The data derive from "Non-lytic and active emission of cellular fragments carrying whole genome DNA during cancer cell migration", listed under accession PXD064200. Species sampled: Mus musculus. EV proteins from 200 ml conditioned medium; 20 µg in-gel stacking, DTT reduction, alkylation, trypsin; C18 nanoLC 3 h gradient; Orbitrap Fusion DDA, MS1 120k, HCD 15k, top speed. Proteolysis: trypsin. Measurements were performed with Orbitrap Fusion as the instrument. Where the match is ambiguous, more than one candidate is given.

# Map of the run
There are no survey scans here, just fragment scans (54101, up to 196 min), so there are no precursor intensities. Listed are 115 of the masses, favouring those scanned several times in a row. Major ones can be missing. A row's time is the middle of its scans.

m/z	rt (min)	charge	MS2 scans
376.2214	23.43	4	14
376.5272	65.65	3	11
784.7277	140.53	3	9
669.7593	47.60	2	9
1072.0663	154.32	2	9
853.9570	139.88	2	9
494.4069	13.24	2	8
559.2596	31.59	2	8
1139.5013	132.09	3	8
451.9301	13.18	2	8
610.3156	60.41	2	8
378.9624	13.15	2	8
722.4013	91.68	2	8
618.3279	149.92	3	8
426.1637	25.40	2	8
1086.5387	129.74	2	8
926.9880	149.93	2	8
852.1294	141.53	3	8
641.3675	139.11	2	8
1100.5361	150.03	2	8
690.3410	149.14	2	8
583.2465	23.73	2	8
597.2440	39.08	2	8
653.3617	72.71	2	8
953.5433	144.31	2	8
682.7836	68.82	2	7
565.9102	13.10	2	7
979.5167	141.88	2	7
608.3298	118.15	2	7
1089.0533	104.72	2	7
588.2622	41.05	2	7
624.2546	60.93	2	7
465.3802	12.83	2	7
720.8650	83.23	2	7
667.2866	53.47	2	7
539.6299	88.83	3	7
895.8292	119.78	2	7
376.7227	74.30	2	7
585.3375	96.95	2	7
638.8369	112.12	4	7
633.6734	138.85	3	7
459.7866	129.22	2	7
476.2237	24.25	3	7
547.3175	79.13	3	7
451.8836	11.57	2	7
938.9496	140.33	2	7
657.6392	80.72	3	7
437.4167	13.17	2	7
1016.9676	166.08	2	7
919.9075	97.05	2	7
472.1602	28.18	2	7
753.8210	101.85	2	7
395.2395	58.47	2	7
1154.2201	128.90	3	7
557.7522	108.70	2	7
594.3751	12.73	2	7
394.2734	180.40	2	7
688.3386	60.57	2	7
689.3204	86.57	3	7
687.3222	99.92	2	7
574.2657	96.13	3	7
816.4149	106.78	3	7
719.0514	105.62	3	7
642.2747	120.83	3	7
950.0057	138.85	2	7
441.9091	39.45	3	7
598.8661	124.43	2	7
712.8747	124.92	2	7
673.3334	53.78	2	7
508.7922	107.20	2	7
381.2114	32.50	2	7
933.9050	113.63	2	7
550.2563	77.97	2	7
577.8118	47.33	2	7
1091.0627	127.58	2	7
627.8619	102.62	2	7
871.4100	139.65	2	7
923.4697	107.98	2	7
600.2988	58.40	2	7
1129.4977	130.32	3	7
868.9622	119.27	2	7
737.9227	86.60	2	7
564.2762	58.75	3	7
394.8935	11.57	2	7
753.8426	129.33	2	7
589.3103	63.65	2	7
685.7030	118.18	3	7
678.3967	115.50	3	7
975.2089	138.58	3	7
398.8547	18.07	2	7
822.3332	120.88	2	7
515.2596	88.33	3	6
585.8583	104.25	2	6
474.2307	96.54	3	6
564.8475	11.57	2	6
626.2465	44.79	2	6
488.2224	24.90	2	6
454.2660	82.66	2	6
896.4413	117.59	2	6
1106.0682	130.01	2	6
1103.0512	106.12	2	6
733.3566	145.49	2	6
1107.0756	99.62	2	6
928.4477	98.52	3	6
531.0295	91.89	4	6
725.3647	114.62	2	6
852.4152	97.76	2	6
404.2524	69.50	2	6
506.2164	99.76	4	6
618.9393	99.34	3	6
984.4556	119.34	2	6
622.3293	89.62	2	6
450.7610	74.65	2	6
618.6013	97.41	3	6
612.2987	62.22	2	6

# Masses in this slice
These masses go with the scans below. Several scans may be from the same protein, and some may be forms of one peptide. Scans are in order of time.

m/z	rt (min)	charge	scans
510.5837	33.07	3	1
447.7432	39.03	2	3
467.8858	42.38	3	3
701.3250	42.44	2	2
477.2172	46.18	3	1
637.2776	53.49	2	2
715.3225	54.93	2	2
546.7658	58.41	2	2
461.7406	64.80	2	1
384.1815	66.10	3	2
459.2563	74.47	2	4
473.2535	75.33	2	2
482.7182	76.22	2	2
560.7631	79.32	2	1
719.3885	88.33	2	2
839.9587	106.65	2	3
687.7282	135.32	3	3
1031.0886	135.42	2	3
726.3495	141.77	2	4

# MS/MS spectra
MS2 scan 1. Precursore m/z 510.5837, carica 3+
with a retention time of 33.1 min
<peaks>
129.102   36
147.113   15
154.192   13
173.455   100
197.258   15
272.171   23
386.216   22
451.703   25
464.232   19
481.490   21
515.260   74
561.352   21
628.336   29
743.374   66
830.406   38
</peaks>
Sequences that fit:
  KKGC[Carboxymethyl]QPSDIENPR, 0.99
From: Integrin beta-1 (Itgb1, P09055)
Interpreted peaks: 515.260: y4; 743.374: y6; 830.406: y7; 129.102: b2^2; 628.336: y5; 451.703: b8^2; 272.171: y2; 386.216: y3; 464.232: y8^2

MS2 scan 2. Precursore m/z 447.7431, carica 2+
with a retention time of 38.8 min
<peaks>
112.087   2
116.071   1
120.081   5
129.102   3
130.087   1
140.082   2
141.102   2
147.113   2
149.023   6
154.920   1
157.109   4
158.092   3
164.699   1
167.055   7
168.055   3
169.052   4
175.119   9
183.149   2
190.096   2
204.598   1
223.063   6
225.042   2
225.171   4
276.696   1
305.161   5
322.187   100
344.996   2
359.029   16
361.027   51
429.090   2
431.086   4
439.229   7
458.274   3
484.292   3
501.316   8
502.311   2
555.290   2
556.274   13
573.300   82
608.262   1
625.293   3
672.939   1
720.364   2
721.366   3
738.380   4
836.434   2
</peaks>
Sequences that fit:
  RITSDFR, 0.98
From: Integrin beta-1 (Itgb1, P09055)
Interpreted peaks: 322.187: y2; 573.300: b5; 556.274: b5-NH3; 175.119: y1; 439.229: p-NH3^2; 305.161: y2-NH3; 120.081: Imm-F; 157.109: y1-H2O; 738.380: y6; 625.293: y5; 158.092: y1-NH3; 458.274: b4; 112.087: Imm-R-NH3; 720.364: b6; 555.290: b5-H2O; 608.262: y5-NH3

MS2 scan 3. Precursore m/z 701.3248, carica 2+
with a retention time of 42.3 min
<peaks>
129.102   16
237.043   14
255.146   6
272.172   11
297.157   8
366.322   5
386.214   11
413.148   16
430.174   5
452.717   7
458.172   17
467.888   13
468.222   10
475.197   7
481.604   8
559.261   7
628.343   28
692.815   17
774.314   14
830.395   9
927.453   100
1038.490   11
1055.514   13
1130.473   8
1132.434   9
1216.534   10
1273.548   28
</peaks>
Compared with scan 1, this peptide measures about 128.09 Da lighter. The peaks in common include scan 1's y2, y3, y5 and y7.
Sequences that fit:
  KGC[Carboxymethyl]QPSDIENPR, 0.99
From: Integrin beta-1 (Itgb1, P09055)
Interpreted peaks: 927.453: y8; 1273.548: y11; 628.343: y5; 458.172: b4-NH3; 692.815: p-NH3^2; 774.314: b7; 1055.514: y9; 1038.490: y9-NH3; 272.172: y2; 386.214: y3; 1216.534: y10; 830.395: y7; 1130.473: b10; 475.197: b4; 255.146: y2-NH3

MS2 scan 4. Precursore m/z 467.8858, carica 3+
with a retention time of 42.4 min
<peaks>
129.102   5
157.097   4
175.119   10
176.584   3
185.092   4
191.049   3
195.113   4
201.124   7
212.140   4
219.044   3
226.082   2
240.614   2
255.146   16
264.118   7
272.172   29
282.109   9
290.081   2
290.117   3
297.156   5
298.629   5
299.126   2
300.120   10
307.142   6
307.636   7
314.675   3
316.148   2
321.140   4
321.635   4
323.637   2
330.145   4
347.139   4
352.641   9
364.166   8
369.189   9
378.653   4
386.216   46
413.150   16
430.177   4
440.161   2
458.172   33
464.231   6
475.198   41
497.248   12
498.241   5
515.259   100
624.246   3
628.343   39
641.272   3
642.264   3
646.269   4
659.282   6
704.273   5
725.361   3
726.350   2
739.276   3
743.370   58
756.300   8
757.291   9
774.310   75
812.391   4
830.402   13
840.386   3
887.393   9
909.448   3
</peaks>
Same neutral mass as scan 3, at another charge and at about the same time. Shared peaks include that scan's b4, b7, y2, y3, y5 and y7.
Sequences that fit:
  KGC[Carboxymethyl]QPSDIENPR, 0.99
From: Integrin beta-1 (Itgb1, P09055)
Interpreted peaks: 515.259: y4; 774.310: b7; 743.370: y6; 386.216: y3; 475.198: b4; 628.343: y5; 458.172: b4-NH3; 272.172: y2; 255.146: y2-NH3; 830.402: y7; 497.248: y4-H2O; 175.119: y1; 300.120: int PSD; 282.109: int PSD-H2O; 887.393: b8; 369.189: y3-NH3; 757.291: b7-NH3; 756.300: b7-H2O; 464.231: y8^2; 659.282: b6; 157.097: int PS-CO; 330.145: b6^2; 347.139: b3; 185.092: int PS; 378.653: b7-H2O^2; 812.391: y7-H2O; 321.635: b6-NH3^2; 321.140: b6-H2O^2; 219.044: int GC[Carboxymethyl]; 725.361: y6-H2O; 641.272: b6-H2O; 314.675: y5^2; 191.049: int GC[Carboxymethyl]-CO; 909.448: y8-H2O; 726.350: y6-NH3; 290.081: int C[Carboxymethyl]Q; 316.148: int SDI

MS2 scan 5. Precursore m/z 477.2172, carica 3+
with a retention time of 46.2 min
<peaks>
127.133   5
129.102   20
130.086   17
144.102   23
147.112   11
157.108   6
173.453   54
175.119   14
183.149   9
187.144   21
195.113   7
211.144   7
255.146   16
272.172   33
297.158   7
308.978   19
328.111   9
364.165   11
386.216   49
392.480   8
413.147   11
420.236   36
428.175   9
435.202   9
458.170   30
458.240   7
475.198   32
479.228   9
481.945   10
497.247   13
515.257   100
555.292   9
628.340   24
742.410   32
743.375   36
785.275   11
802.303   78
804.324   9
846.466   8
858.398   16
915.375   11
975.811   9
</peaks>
Against scan 4, the neutral mass is about 27.99 Da heavier. Recurring here: that scan's b4, y1, y2, y3, y4, y5 and y6. Moved by the same mass: that scan's b7 to 802.303, b8 to 915.375, y7 to 858.398.
Sequences that fit:
  KGC[Carboxymethyl]QPS[Formyl]DIENPR, 0.90
From: Integrin beta-1 (Itgb1, P09055)
Interpreted peaks: 515.257: y4; 802.303: b7; 386.216: y3; 743.375: y6; 272.172: y2; 475.198: b4; 458.170: b4-NH3; 628.340: y5; 858.398: y7; 255.146: y2-NH3; 175.119: y1; 497.247: y4-H2O; 785.275: b7-NH3; 915.375: b8; 328.111: int PS[Formyl]D; 157.108: y1-H2O

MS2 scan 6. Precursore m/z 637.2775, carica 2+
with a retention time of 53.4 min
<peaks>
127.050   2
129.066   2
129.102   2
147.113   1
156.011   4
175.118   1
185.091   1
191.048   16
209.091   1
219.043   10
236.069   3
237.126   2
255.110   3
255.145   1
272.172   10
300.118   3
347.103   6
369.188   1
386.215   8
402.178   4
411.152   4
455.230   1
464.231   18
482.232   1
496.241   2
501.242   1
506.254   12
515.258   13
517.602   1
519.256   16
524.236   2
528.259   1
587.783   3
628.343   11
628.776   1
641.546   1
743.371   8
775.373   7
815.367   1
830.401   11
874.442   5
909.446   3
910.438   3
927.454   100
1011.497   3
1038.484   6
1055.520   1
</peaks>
Against scan 3, the neutral mass is about 128.09 Da lighter. The peaks in common include scan 3's y2, y3, y5, y7, y8 and y9. Shifted by that mass: that scan's b4 to 347.103 (b3 here).
Sequences that fit:
  GC[Carboxymethyl]QPSDIENPR, 0.99
From: Integrin beta-1 (Itgb1, P09055)
Interpreted peaks: 927.454: y8; 464.231: y8^2; 191.048: a2; 519.256: y9-H2O^2; 515.258: y4; 830.401: y7; 628.343: y5; 219.043: b2; 272.172: y2; 743.371: y6; 386.215: y3; 1038.484: y9-NH3; 347.103: b3; 909.446: y8-H2O; 300.118: int PSD; 910.438: y8-NH3; 1055.520: y9; 175.118: y1; 255.145: y2-NH3; 455.230: y8-H2O^2; 528.259: y9^2; 185.091: int PS; 369.188: y3-NH3

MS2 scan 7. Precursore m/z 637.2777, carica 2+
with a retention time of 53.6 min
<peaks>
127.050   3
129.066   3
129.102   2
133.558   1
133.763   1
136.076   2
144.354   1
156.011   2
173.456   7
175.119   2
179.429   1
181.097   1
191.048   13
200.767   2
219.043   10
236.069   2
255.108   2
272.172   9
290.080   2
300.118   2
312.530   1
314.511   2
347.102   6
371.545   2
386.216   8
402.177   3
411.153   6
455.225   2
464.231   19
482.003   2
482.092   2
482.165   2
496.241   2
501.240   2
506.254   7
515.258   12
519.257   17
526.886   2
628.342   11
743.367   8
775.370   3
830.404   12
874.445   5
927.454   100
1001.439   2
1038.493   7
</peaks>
The same precursor as scan 6 and at about the same time. The peaks in common include scan 6's y2, y3, y4, y5, y6, y7, y8 and y8^2.
Sequences that fit:
  GC[Carboxymethyl]QPSDIENPR, 0.99
From: Integrin beta-1 (Itgb1, P09055)
Interpreted peaks: 927.454: y8; 464.231: y8^2; 519.257: y9-H2O^2; 191.048: a2; 515.258: y4; 830.404: y7; 628.342: y5; 219.043: b2; 272.172: y2; 386.216: y3; 743.367: y6; 1038.493: y9-NH3; 347.102: b3; 300.118: int PSD; 455.225: y8-H2O^2; 290.080: int C[Carboxymethyl]Q; 175.119: y1

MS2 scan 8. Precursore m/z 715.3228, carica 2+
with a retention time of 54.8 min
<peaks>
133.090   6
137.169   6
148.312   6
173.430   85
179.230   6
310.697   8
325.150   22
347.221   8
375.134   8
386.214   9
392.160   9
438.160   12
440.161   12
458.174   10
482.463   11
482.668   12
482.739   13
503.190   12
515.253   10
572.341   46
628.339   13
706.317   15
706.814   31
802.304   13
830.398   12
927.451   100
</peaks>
Same neutral mass as scan 5, in a different charge state, but 9 min later. A modification may sit on another residue here, which would move the fragments between the two sites. Shared peaks include that scan's b7, y3, y4 and y5.
Sequences that fit:
  [Formyl]-KGC[Carboxymethyl]QPSDIENPR, 0.75
  K[Formyl]GC[Carboxymethyl]QPSDIENPR, 0.10
  anything else, 0.15
Localization is not certain.
From: Integrin beta-1 (Itgb1, P09055)
Interpreted peaks for the leading candidate: 927.451: y8; 706.814: p-NH3^2; 706.317: p-H2O^2; 628.339: y5; 802.304: b7; 830.398: y7; 503.190: b4; 515.253: y4; 386.214: y3; 375.134: b3

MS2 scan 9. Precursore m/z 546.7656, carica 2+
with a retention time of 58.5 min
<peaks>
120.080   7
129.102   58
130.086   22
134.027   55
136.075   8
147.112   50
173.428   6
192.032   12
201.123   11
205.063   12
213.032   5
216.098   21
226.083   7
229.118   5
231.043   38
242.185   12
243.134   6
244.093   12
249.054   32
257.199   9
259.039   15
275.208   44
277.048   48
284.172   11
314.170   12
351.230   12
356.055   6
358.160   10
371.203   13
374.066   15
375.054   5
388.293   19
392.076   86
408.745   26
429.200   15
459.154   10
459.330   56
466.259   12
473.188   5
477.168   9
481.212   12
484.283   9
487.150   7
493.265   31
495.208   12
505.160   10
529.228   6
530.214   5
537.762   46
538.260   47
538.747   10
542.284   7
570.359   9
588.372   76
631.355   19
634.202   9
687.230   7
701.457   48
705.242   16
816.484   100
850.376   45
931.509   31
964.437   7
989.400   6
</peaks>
Sequences that fit:
  C[Carboxymethyl]DDLEALKK, 0.99
From: Integrin beta-1 (Itgb1, P09055)
Interpreted peaks: 816.484: y7; 392.076: b3; 588.372: y5; 129.102: y1-H2O; 459.330: y4; 134.027: a1; 147.112: y1; 701.457: y6; 277.048: b2; 538.260: p-H2O^2+i; 537.762: p-H2O^2; 275.208: y2; 249.054: a2; 931.509: y8; 408.745: y7^2; 130.086: y1-NH3; 388.293: y3; 705.242: b6; 374.066: b3-H2O; 259.039: b2-H2O; 429.200: int DLEA; 466.259: y8^2; 242.185: int LK; 314.170: int LEA; 351.230: y6^2; 201.123: int DL-CO; 505.160: b4; 358.160: int DLE; 570.359: y5-H2O; 477.168: a4; 257.199: y2-H2O; 634.202: b5; 687.230: b6-H2O; 487.150: b4-H2O; 243.134: int LE; 473.188: int DDLE; 229.118: int DL

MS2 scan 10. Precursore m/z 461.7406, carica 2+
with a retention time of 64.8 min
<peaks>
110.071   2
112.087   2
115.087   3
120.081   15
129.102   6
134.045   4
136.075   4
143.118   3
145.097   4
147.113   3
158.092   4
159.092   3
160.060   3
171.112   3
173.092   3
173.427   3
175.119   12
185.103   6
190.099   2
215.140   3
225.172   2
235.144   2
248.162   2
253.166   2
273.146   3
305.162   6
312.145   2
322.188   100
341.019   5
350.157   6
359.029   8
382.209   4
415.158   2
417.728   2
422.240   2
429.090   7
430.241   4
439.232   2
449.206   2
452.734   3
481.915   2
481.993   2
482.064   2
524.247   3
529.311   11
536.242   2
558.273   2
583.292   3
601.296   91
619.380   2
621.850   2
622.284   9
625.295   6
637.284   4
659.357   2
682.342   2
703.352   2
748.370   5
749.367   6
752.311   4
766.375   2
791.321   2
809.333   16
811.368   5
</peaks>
Compared with scan 2, the neutral mass is about 27.99 Da heavier. Recurring here: scan 2's y1, y2 and y5. Moved by the same mass: scan 2's b5 to 601.296, b6 to 748.370.
Sequences that fit:
  [Formyl]-RITSDFR, 0.75
  RIT[Formyl]SDFR, 0.05
  anything else, 0.20
Localization is not certain.
From: Integrin beta-1 (Itgb1, P09055), if the peptide is right
Interpreted peaks for the leading candidate: 322.188: y2; 601.296: b5; 120.081: Imm-F; 175.119: y1; 625.295: y5; 185.103: b1; 305.162: y2-NH3; 748.370: b6; 158.092: y1-NH3; 382.209: b3-NH3; 452.734: p-H2O^2; 524.247: y4; 215.140: int IT; 112.087: Imm-R-NH3

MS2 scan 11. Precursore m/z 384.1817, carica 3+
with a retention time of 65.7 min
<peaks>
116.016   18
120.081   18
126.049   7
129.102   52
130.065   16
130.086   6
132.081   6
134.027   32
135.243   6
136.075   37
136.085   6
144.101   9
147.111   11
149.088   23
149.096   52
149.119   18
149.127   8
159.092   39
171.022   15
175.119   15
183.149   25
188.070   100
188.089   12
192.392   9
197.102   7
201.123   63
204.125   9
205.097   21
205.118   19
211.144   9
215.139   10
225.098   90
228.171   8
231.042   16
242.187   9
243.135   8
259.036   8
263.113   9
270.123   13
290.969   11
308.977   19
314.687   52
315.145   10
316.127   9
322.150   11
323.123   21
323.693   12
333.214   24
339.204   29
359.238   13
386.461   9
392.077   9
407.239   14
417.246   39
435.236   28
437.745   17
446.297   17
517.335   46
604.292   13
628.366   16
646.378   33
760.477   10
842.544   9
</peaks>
Relative to scan 9, the neutral mass is about 58.01 Da heavier. Shared peaks include that scan's b3 and y1. Shifted by that mass, divided by the ion's charge: that scan's y2 to 333.214, y3 to 446.297, y4 to 517.335, y5 to 646.378, y7^2 to 437.745.
Sequences that fit:
  C[Carboxymethyl]DDLEALK[Carboxymethyl]K, 0.70
  anything else, 0.30
From: Integrin beta-1 (Itgb1, P09055), if the peptide is right
Interpreted peaks: 314.687: y5-H2O^2; 129.102: y1-H2O; 517.335: y4; 646.378: y5; 134.027: a1; 333.214: y2; 437.745: y7^2; 446.297: y3; 628.366: y5-H2O; 323.693: y5^2; 147.111: y1; 215.139: y3-NH3^2; 392.077: b3; 259.036: b2-H2O; 130.086: y1-NH3

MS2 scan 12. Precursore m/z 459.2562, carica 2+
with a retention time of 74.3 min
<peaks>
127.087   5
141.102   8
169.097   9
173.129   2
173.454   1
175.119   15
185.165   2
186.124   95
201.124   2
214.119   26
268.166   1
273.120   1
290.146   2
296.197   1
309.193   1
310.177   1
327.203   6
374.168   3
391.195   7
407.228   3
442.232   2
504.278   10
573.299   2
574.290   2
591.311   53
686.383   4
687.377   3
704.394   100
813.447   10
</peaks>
Sequences that fit:
  NVLSLTDR, 0.99
From: Integrin beta-1 (Itgb1, P09055)
Interpreted peaks: 704.394: y6; 186.124: a2; 591.311: y5; 214.119: b2; 175.119: y1; 504.278: y4; 391.195: y3; 327.203: b3; 686.383: y6-H2O; 374.168: y3-NH3; 201.124: int LS; 290.146: y2; 173.129: int LS-CO; 573.299: y5-H2O; 273.120: y2-NH3; 309.193: b3-H2O; 310.177: b3-NH3

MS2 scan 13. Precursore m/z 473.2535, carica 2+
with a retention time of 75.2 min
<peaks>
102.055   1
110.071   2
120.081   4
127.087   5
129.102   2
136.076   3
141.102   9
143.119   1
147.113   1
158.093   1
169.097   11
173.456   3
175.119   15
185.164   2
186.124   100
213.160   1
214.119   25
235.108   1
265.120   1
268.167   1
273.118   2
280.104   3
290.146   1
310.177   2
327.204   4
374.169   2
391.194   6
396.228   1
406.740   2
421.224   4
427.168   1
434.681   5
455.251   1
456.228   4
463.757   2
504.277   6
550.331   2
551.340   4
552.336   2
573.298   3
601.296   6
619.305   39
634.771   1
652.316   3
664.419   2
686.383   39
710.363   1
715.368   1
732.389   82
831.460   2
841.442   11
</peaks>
Against scan 12, the neutral mass is about 27.99 Da heavier. Shared peaks include scan 12's b2, b3, y1, y2, y3 and y4. Moved by the same mass: scan 12's y5 to 619.305, y6 to 732.389.
Sequences that fit:
  NVLS[Formyl]LTDR, 0.90
From: Integrin beta-1 (Itgb1, P09055)
Interpreted peaks: 186.124: a2; 732.389: y6; 619.305: y5; 214.119: b2; 175.119: y1; 601.296: y5-H2O; 391.194: y3; 504.277: y4; 327.204: b3; 310.177: b3-NH3; 374.169: y3-NH3; 185.164: int VL-CO; 831.460: y7; 273.118: y2-NH3; 715.368: y6-NH3; 290.146: y2; 158.093: y1-NH3; 213.160: int VL

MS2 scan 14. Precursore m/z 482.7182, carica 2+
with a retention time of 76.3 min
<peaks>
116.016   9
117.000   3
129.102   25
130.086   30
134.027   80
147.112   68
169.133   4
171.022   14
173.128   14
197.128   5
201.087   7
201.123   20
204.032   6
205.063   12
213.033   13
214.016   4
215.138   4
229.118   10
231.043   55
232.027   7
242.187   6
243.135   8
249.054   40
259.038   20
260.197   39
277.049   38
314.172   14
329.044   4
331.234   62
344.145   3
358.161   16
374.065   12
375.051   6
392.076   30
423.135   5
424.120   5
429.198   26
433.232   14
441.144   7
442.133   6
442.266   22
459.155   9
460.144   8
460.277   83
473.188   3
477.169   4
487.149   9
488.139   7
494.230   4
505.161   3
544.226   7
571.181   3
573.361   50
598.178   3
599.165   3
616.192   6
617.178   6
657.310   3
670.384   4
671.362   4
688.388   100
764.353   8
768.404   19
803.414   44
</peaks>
Compared with scan 9, this peptide measures about 128.09 Da lighter. Recurring here: scan 9's b2, b3, b4 and y1. Shifted by that mass: that scan's y3 to 260.197 (y2 here), y4 to 331.234 (y3 here), y5 to 460.277 (y4 here), y6 to 573.361 (y5 here), y7 to 688.388 (y6 here).
Sequences that fit:
  C[Carboxymethyl]DDLEALK, 0.99
From: Integrin beta-1 (Itgb1, P09055)
Interpreted peaks: 688.388: y6; 460.277: y4; 134.027: a1; 147.112: y1; 331.234: y3; 573.361: y5; 803.414: y7; 249.054: a2; 260.197: y2; 277.049: b2; 130.086: y1-NH3; 392.076: b3; 429.198: int DLEA; 129.102: y1-H2O; 442.266: y4-H2O; 259.038: b2-H2O; 201.123: int DL-CO; 358.161: int DLE; 314.172: int LEA; 374.065: b3-H2O; 229.118: int DL; 487.149: b4-H2O; 243.135: int LE; 201.087: int EA; 242.187: y2-H2O; 616.192: b5-H2O; 215.138: int LE-CO; 671.362: y6-NH3; 477.169: a4; 473.188: int DDLE; 505.161: b4; 344.145: int DDL

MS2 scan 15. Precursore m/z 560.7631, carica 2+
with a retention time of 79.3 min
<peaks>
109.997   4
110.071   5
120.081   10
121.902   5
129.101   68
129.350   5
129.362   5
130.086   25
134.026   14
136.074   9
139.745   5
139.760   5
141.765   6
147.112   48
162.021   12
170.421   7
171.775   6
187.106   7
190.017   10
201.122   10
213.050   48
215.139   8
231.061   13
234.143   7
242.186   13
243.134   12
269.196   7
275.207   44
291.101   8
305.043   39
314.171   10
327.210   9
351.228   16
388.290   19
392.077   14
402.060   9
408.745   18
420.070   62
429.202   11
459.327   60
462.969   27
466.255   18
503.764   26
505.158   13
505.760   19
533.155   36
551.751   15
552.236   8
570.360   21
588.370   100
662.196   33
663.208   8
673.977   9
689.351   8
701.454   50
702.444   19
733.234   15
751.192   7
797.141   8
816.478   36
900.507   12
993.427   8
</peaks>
Against scan 9, this peptide measures about 28.00 Da heavier. The peaks in common include that scan's y3, y4, y5, y6, y6^2, y7, y7^2 and y8^2. Moved by the same mass: that scan's b2 to 305.043, b3 to 420.070, b4 to 533.155, b5 to 662.196, b6 to 733.234.
Sequences that fit:
  [Formyl]-C[Carboxymethyl]DDLEALKK, 0.90
From: Integrin beta-1 (Itgb1, P09055)
Interpreted peaks: 588.370: y5; 129.101: y1-H2O; 420.070: b3; 459.327: y4; 701.454: y6; 147.112: y1; 275.207: y2; 305.043: b2; 816.478: y7; 533.155: b4; 662.196: b5; 130.086: y1-NH3; 570.360: y5-H2O; 388.290: y3; 408.745: y7^2; 466.255: y8^2; 351.228: y6^2; 733.234: b6; 551.751: p-H2O^2; 392.077: a3; 242.186: int LK; 231.061: int DD; 505.158: a4; 243.134: int LE; 162.021: a1; 314.171: int LEA; 190.017: b1; 402.060: b3-H2O; 215.139: int LE-CO

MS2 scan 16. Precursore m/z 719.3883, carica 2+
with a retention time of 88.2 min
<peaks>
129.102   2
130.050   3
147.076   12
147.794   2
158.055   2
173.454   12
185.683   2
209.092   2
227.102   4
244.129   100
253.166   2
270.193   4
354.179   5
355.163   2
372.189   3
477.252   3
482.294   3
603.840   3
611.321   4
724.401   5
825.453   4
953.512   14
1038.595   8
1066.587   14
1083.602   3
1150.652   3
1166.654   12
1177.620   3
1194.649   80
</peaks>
Sequences that fit:
  LRPEDITQIQPQ, 0.99
From: Integrin beta-1 (Itgb1, P09055)
Interpreted peaks: 244.129: y2; 1194.649: b10; 953.512: b8; 1066.587: b9; 1166.654: a10; 147.076: y1; 1038.595: a9; 724.401: b6; 354.179: y3-H2O; 270.193: b2; 825.453: b7; 227.102: y2-NH3; 611.321: b5; 130.050: y1-NH3; 1177.620: b10-NH3; 477.252: b8^2; 372.189: y3; 253.166: b2-NH3; 355.163: y3-NH3

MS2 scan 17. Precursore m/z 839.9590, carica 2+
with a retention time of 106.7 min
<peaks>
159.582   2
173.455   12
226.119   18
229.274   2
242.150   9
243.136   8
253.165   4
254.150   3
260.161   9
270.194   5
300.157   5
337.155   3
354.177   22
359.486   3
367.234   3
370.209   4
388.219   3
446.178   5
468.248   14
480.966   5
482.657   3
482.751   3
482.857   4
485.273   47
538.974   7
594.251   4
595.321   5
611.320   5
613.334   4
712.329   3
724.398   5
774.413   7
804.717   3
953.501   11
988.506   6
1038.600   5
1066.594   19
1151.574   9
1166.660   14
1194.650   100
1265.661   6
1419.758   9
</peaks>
Against scan 16, the neutral mass is about 241.14 Da heavier. Recurring here: scan 16's b2, b5, b6, b8, b9 and b10. Shifted by that mass: that scan's y1 to 388.219 (y3 here), y2 to 485.273 (y4 here), y3 to 613.334 (y5 here).
Sequences that fit:
  LRPEDITQIQPQQL, 0.99
From: Integrin beta-1 (Itgb1, P09055)
Interpreted peaks: 1194.650: b10; 485.273: y4; 354.177: int QPQ; 1066.594: b9; 226.119: int QP; 468.248: y4-NH3; 1166.660: a10; 953.501: b8; 242.150: y2-H2O; 1419.758: b12; 260.161: y2; 243.136: y2-NH3; 774.413: b13^2; 1038.600: a9; 724.398: b6; 611.320: b5; 270.194: b2; 613.334: y5; 253.165: b2-NH3; 370.209: y3-H2O; 388.219: y3

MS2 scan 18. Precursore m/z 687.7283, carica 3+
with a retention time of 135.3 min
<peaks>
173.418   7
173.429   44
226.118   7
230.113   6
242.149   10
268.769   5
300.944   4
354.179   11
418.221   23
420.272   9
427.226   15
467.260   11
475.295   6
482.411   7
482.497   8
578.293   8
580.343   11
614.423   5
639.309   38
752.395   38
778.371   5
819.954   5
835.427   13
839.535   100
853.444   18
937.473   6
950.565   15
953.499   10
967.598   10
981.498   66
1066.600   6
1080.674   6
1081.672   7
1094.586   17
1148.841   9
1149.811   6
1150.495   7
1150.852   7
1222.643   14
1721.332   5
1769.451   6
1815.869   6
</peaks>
Sequences that fit:
  [Formyl]-LRPEDITQIQPQQLLLK, 0.35
  anything else, 0.65
From: Integrin beta-1 (Itgb1, P09055), if the peptide is right
Interpreted peaks: 839.535: y7; 981.498: b8; 752.395: b6; 639.309: b5; 418.221: b7-H2O^2; 853.444: b7; 1094.586: b9; 427.226: b7^2; 950.565: y8-NH3; 1222.643: b10; 835.427: b7-H2O; 580.343: int PQQLL; 354.179: int QPQ; 467.260: int QIQP; 967.598: y8; 242.149: int QI; 420.272: y7^2; 226.118: int QP; 1081.672: y9+i; 230.113: int TQ; 1080.674: y9; 614.423: y5

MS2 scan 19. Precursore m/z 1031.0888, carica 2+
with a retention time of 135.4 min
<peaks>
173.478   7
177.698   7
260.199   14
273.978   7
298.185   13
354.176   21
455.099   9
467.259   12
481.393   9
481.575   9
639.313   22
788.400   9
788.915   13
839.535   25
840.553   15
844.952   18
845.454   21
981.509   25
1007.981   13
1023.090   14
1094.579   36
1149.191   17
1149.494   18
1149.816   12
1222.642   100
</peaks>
Sequences that fit:
  [Formyl]-LRPEDITQIQPQQLLLK, 0.80
  anything else, 0.20
From: Integrin beta-1 (Itgb1, P09055), if the peptide is right
Interpreted peaks: 1222.642: b10; 1094.579: b9; 981.509: b8; 839.535: y7; 639.313: b5; 845.454: b14^2+i; 354.176: int QPQ; 844.952: b14^2; 260.199: y2; 298.185: b2; 467.259: int QIQP; 788.400: b13^2

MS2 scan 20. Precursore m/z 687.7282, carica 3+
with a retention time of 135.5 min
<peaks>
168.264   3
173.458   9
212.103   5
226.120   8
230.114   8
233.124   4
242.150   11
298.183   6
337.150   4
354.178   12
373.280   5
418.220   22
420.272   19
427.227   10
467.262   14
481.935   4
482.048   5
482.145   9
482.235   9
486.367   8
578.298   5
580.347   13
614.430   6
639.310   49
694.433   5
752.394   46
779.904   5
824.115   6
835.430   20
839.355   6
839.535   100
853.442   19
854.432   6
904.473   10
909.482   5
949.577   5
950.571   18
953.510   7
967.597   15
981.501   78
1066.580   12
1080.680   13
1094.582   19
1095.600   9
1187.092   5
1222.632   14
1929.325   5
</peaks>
Sequences that fit:
  [Formyl]-LRPEDITQIQPQQLLLK, 0.85
  anything else, 0.15
From: Integrin beta-1 (Itgb1, P09055)
Interpreted peaks: 839.535: y7; 981.501: b8; 639.310: b5; 752.394: b6; 418.220: b7-H2O^2; 835.430: b7-H2O; 853.442: b7; 1094.582: b9; 420.272: y7^2; 950.571: y8-NH3; 967.597: y8; 1222.632: b10; 467.262: int QIQP; 1080.680: y9; 580.347: int PQQLL; 354.178: int QPQ; 242.150: int QI; 427.227: b7^2; 482.235: int QPQQ; 230.114: int TQ; 486.367: y4; 226.120: int QP; 953.510: a8; 614.430: y5; 298.183: b2; 779.904: b13-NH3^2; 212.103: int TQ-H2O; 373.280: y3

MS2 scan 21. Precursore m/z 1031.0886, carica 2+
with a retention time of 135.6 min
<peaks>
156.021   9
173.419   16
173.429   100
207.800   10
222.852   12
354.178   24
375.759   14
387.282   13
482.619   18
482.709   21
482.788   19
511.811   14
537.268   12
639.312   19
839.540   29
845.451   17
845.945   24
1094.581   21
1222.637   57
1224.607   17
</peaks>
Sequences that fit:
  [Formyl]-LRPEDITQIQPQQLLLK, 0.30
  anything else, 0.70
From: Integrin beta-1 (Itgb1, P09055), if the peptide is right
Interpreted peaks: 1222.637: b10; 839.540: y7; 354.178: int QPQ; 1094.581: b9; 639.312: b5

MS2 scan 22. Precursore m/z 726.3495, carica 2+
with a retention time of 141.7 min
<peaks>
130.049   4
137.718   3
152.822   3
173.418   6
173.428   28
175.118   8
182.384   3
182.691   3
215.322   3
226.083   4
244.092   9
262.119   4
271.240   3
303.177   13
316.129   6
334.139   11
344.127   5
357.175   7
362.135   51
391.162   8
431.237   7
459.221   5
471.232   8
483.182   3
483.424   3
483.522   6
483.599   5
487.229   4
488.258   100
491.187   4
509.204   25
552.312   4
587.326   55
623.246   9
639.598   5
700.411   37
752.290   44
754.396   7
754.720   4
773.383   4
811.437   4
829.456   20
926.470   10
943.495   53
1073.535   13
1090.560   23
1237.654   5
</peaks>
Sequences that fit:
  [Formyl]-GEFFNELVGQQR, 0.90
From: Integrin beta-1 (Itgb1, P09055)
Interpreted peaks: 488.258: y4; 587.326: y5; 943.495: y8; 362.135: b3; 752.290: b6; 700.411: y6; 509.204: b4; 1090.560: y9; 829.456: y7; 1073.535: y9-NH3; 303.177: y2; 334.139: a3; 926.470: y8-NH3; 244.092: int NE; 623.246: b5; 391.162: int FNE; 175.118: y1; 471.232: y4-NH3; 357.175: int NEL; 431.237: y3; 344.127: b3-H2O; 226.083: int NE-H2O; 811.437: y7-H2O; 262.119: int FN

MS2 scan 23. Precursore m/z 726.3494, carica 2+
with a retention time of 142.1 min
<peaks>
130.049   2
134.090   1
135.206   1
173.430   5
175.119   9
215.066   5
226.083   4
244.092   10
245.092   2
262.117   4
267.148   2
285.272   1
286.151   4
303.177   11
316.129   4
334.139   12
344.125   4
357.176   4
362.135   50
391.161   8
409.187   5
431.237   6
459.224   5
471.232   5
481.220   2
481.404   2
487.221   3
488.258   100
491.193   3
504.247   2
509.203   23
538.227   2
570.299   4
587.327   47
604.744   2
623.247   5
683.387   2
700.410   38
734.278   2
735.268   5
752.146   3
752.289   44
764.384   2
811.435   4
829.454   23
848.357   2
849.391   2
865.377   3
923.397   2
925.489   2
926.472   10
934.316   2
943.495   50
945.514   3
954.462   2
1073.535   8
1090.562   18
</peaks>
Same precursor as scan 22 and at about the same time. The peaks in common include that scan's y2, y3, y4, y5, y6, y7, y8 and y9.
Sequences that fit:
  [Formyl]-GEFFNELVGQQR, 0.90
From: Integrin beta-1 (Itgb1, P09055)
Interpreted peaks: 488.258: y4; 362.135: b3; 943.495: y8; 587.327: y5; 752.289: b6; 700.410: y6; 829.454: y7; 509.203: b4; 1090.562: y9; 334.139: a3; 303.177: y2; 244.092: int NE; 926.472: y8-NH3; 175.119: y1; 1073.535: y9-NH3; 391.161: int FNE; 431.237: y3; 735.268: b6-NH3; 471.232: y4-NH3; 623.247: b5; 409.187: int FFN; 215.066: b2; 357.176: int NEL; 344.125: b3-H2O; 811.435: y7-H2O; 570.299: y5-NH3; 226.083: int NE-H2O; 262.117: int FN; 286.151: y2-NH3; 491.193: b4-H2O; 865.377: b7; 734.278: b6-H2O; 538.227: int EFFN; 504.247: int FNEL; 683.387: y6-NH3; 925.489: y8-H2O

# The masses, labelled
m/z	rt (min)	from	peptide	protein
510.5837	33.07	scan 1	KKGC[Carboxymethyl]QPSDIENPR	Itgb1
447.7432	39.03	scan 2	RITSDFR	Itgb1
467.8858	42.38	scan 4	KGC[Carboxymethyl]QPSDIENPR	Itgb1
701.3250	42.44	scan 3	KGC[Carboxymethyl]QPSDIENPR	Itgb1
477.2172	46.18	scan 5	KGC[Carboxymethyl]QPS[Formyl]DIENPR	Itgb1
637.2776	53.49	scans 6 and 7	GC[Carboxymethyl]QPSDIENPR	Itgb1
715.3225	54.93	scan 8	[Formyl]-KGC[Carboxymethyl]QPSDIENPR (site uncertain)	Itgb1
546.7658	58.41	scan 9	C[Carboxymethyl]DDLEALKK	Itgb1
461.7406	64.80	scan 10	[Formyl]-RITSDFR (uncertain)	Itgb1, if the peptide is right
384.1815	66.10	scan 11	C[Carboxymethyl]DDLEALK[Carboxymethyl]K (uncertain)	Itgb1, if the peptide is right
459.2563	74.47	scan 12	NVLSLTDR	Itgb1
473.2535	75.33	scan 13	NVLS[Formyl]LTDR	Itgb1
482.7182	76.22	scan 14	C[Carboxymethyl]DDLEALK	Itgb1
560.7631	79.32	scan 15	[Formyl]-C[Carboxymethyl]DDLEALKK	Itgb1
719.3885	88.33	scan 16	LRPEDITQIQPQ	Itgb1
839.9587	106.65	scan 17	LRPEDITQIQPQQL	Itgb1
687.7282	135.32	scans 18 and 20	[Formyl]-LRPEDITQIQPQQLLLK	Itgb1
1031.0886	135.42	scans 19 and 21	[Formyl]-LRPEDITQIQPQQLLLK (uncertain)	Itgb1, if the peptide is right
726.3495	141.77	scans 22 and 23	[Formyl]-GEFFNELVGQQR	Itgb1

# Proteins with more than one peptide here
- Scans 1, 2, 3, 4, 5, 6, 7, 8, 9, 12, 13, 14, 15, 16, 17, 20, 22 and 23: 11 peptides of Integrin beta-1 (Itgb1, P09055). These scans cover residues 64-84, 106-122, 175-181 and 221-240 of its 798 residues. Scans 10, 11, 18, 19 and 21 may belong here too.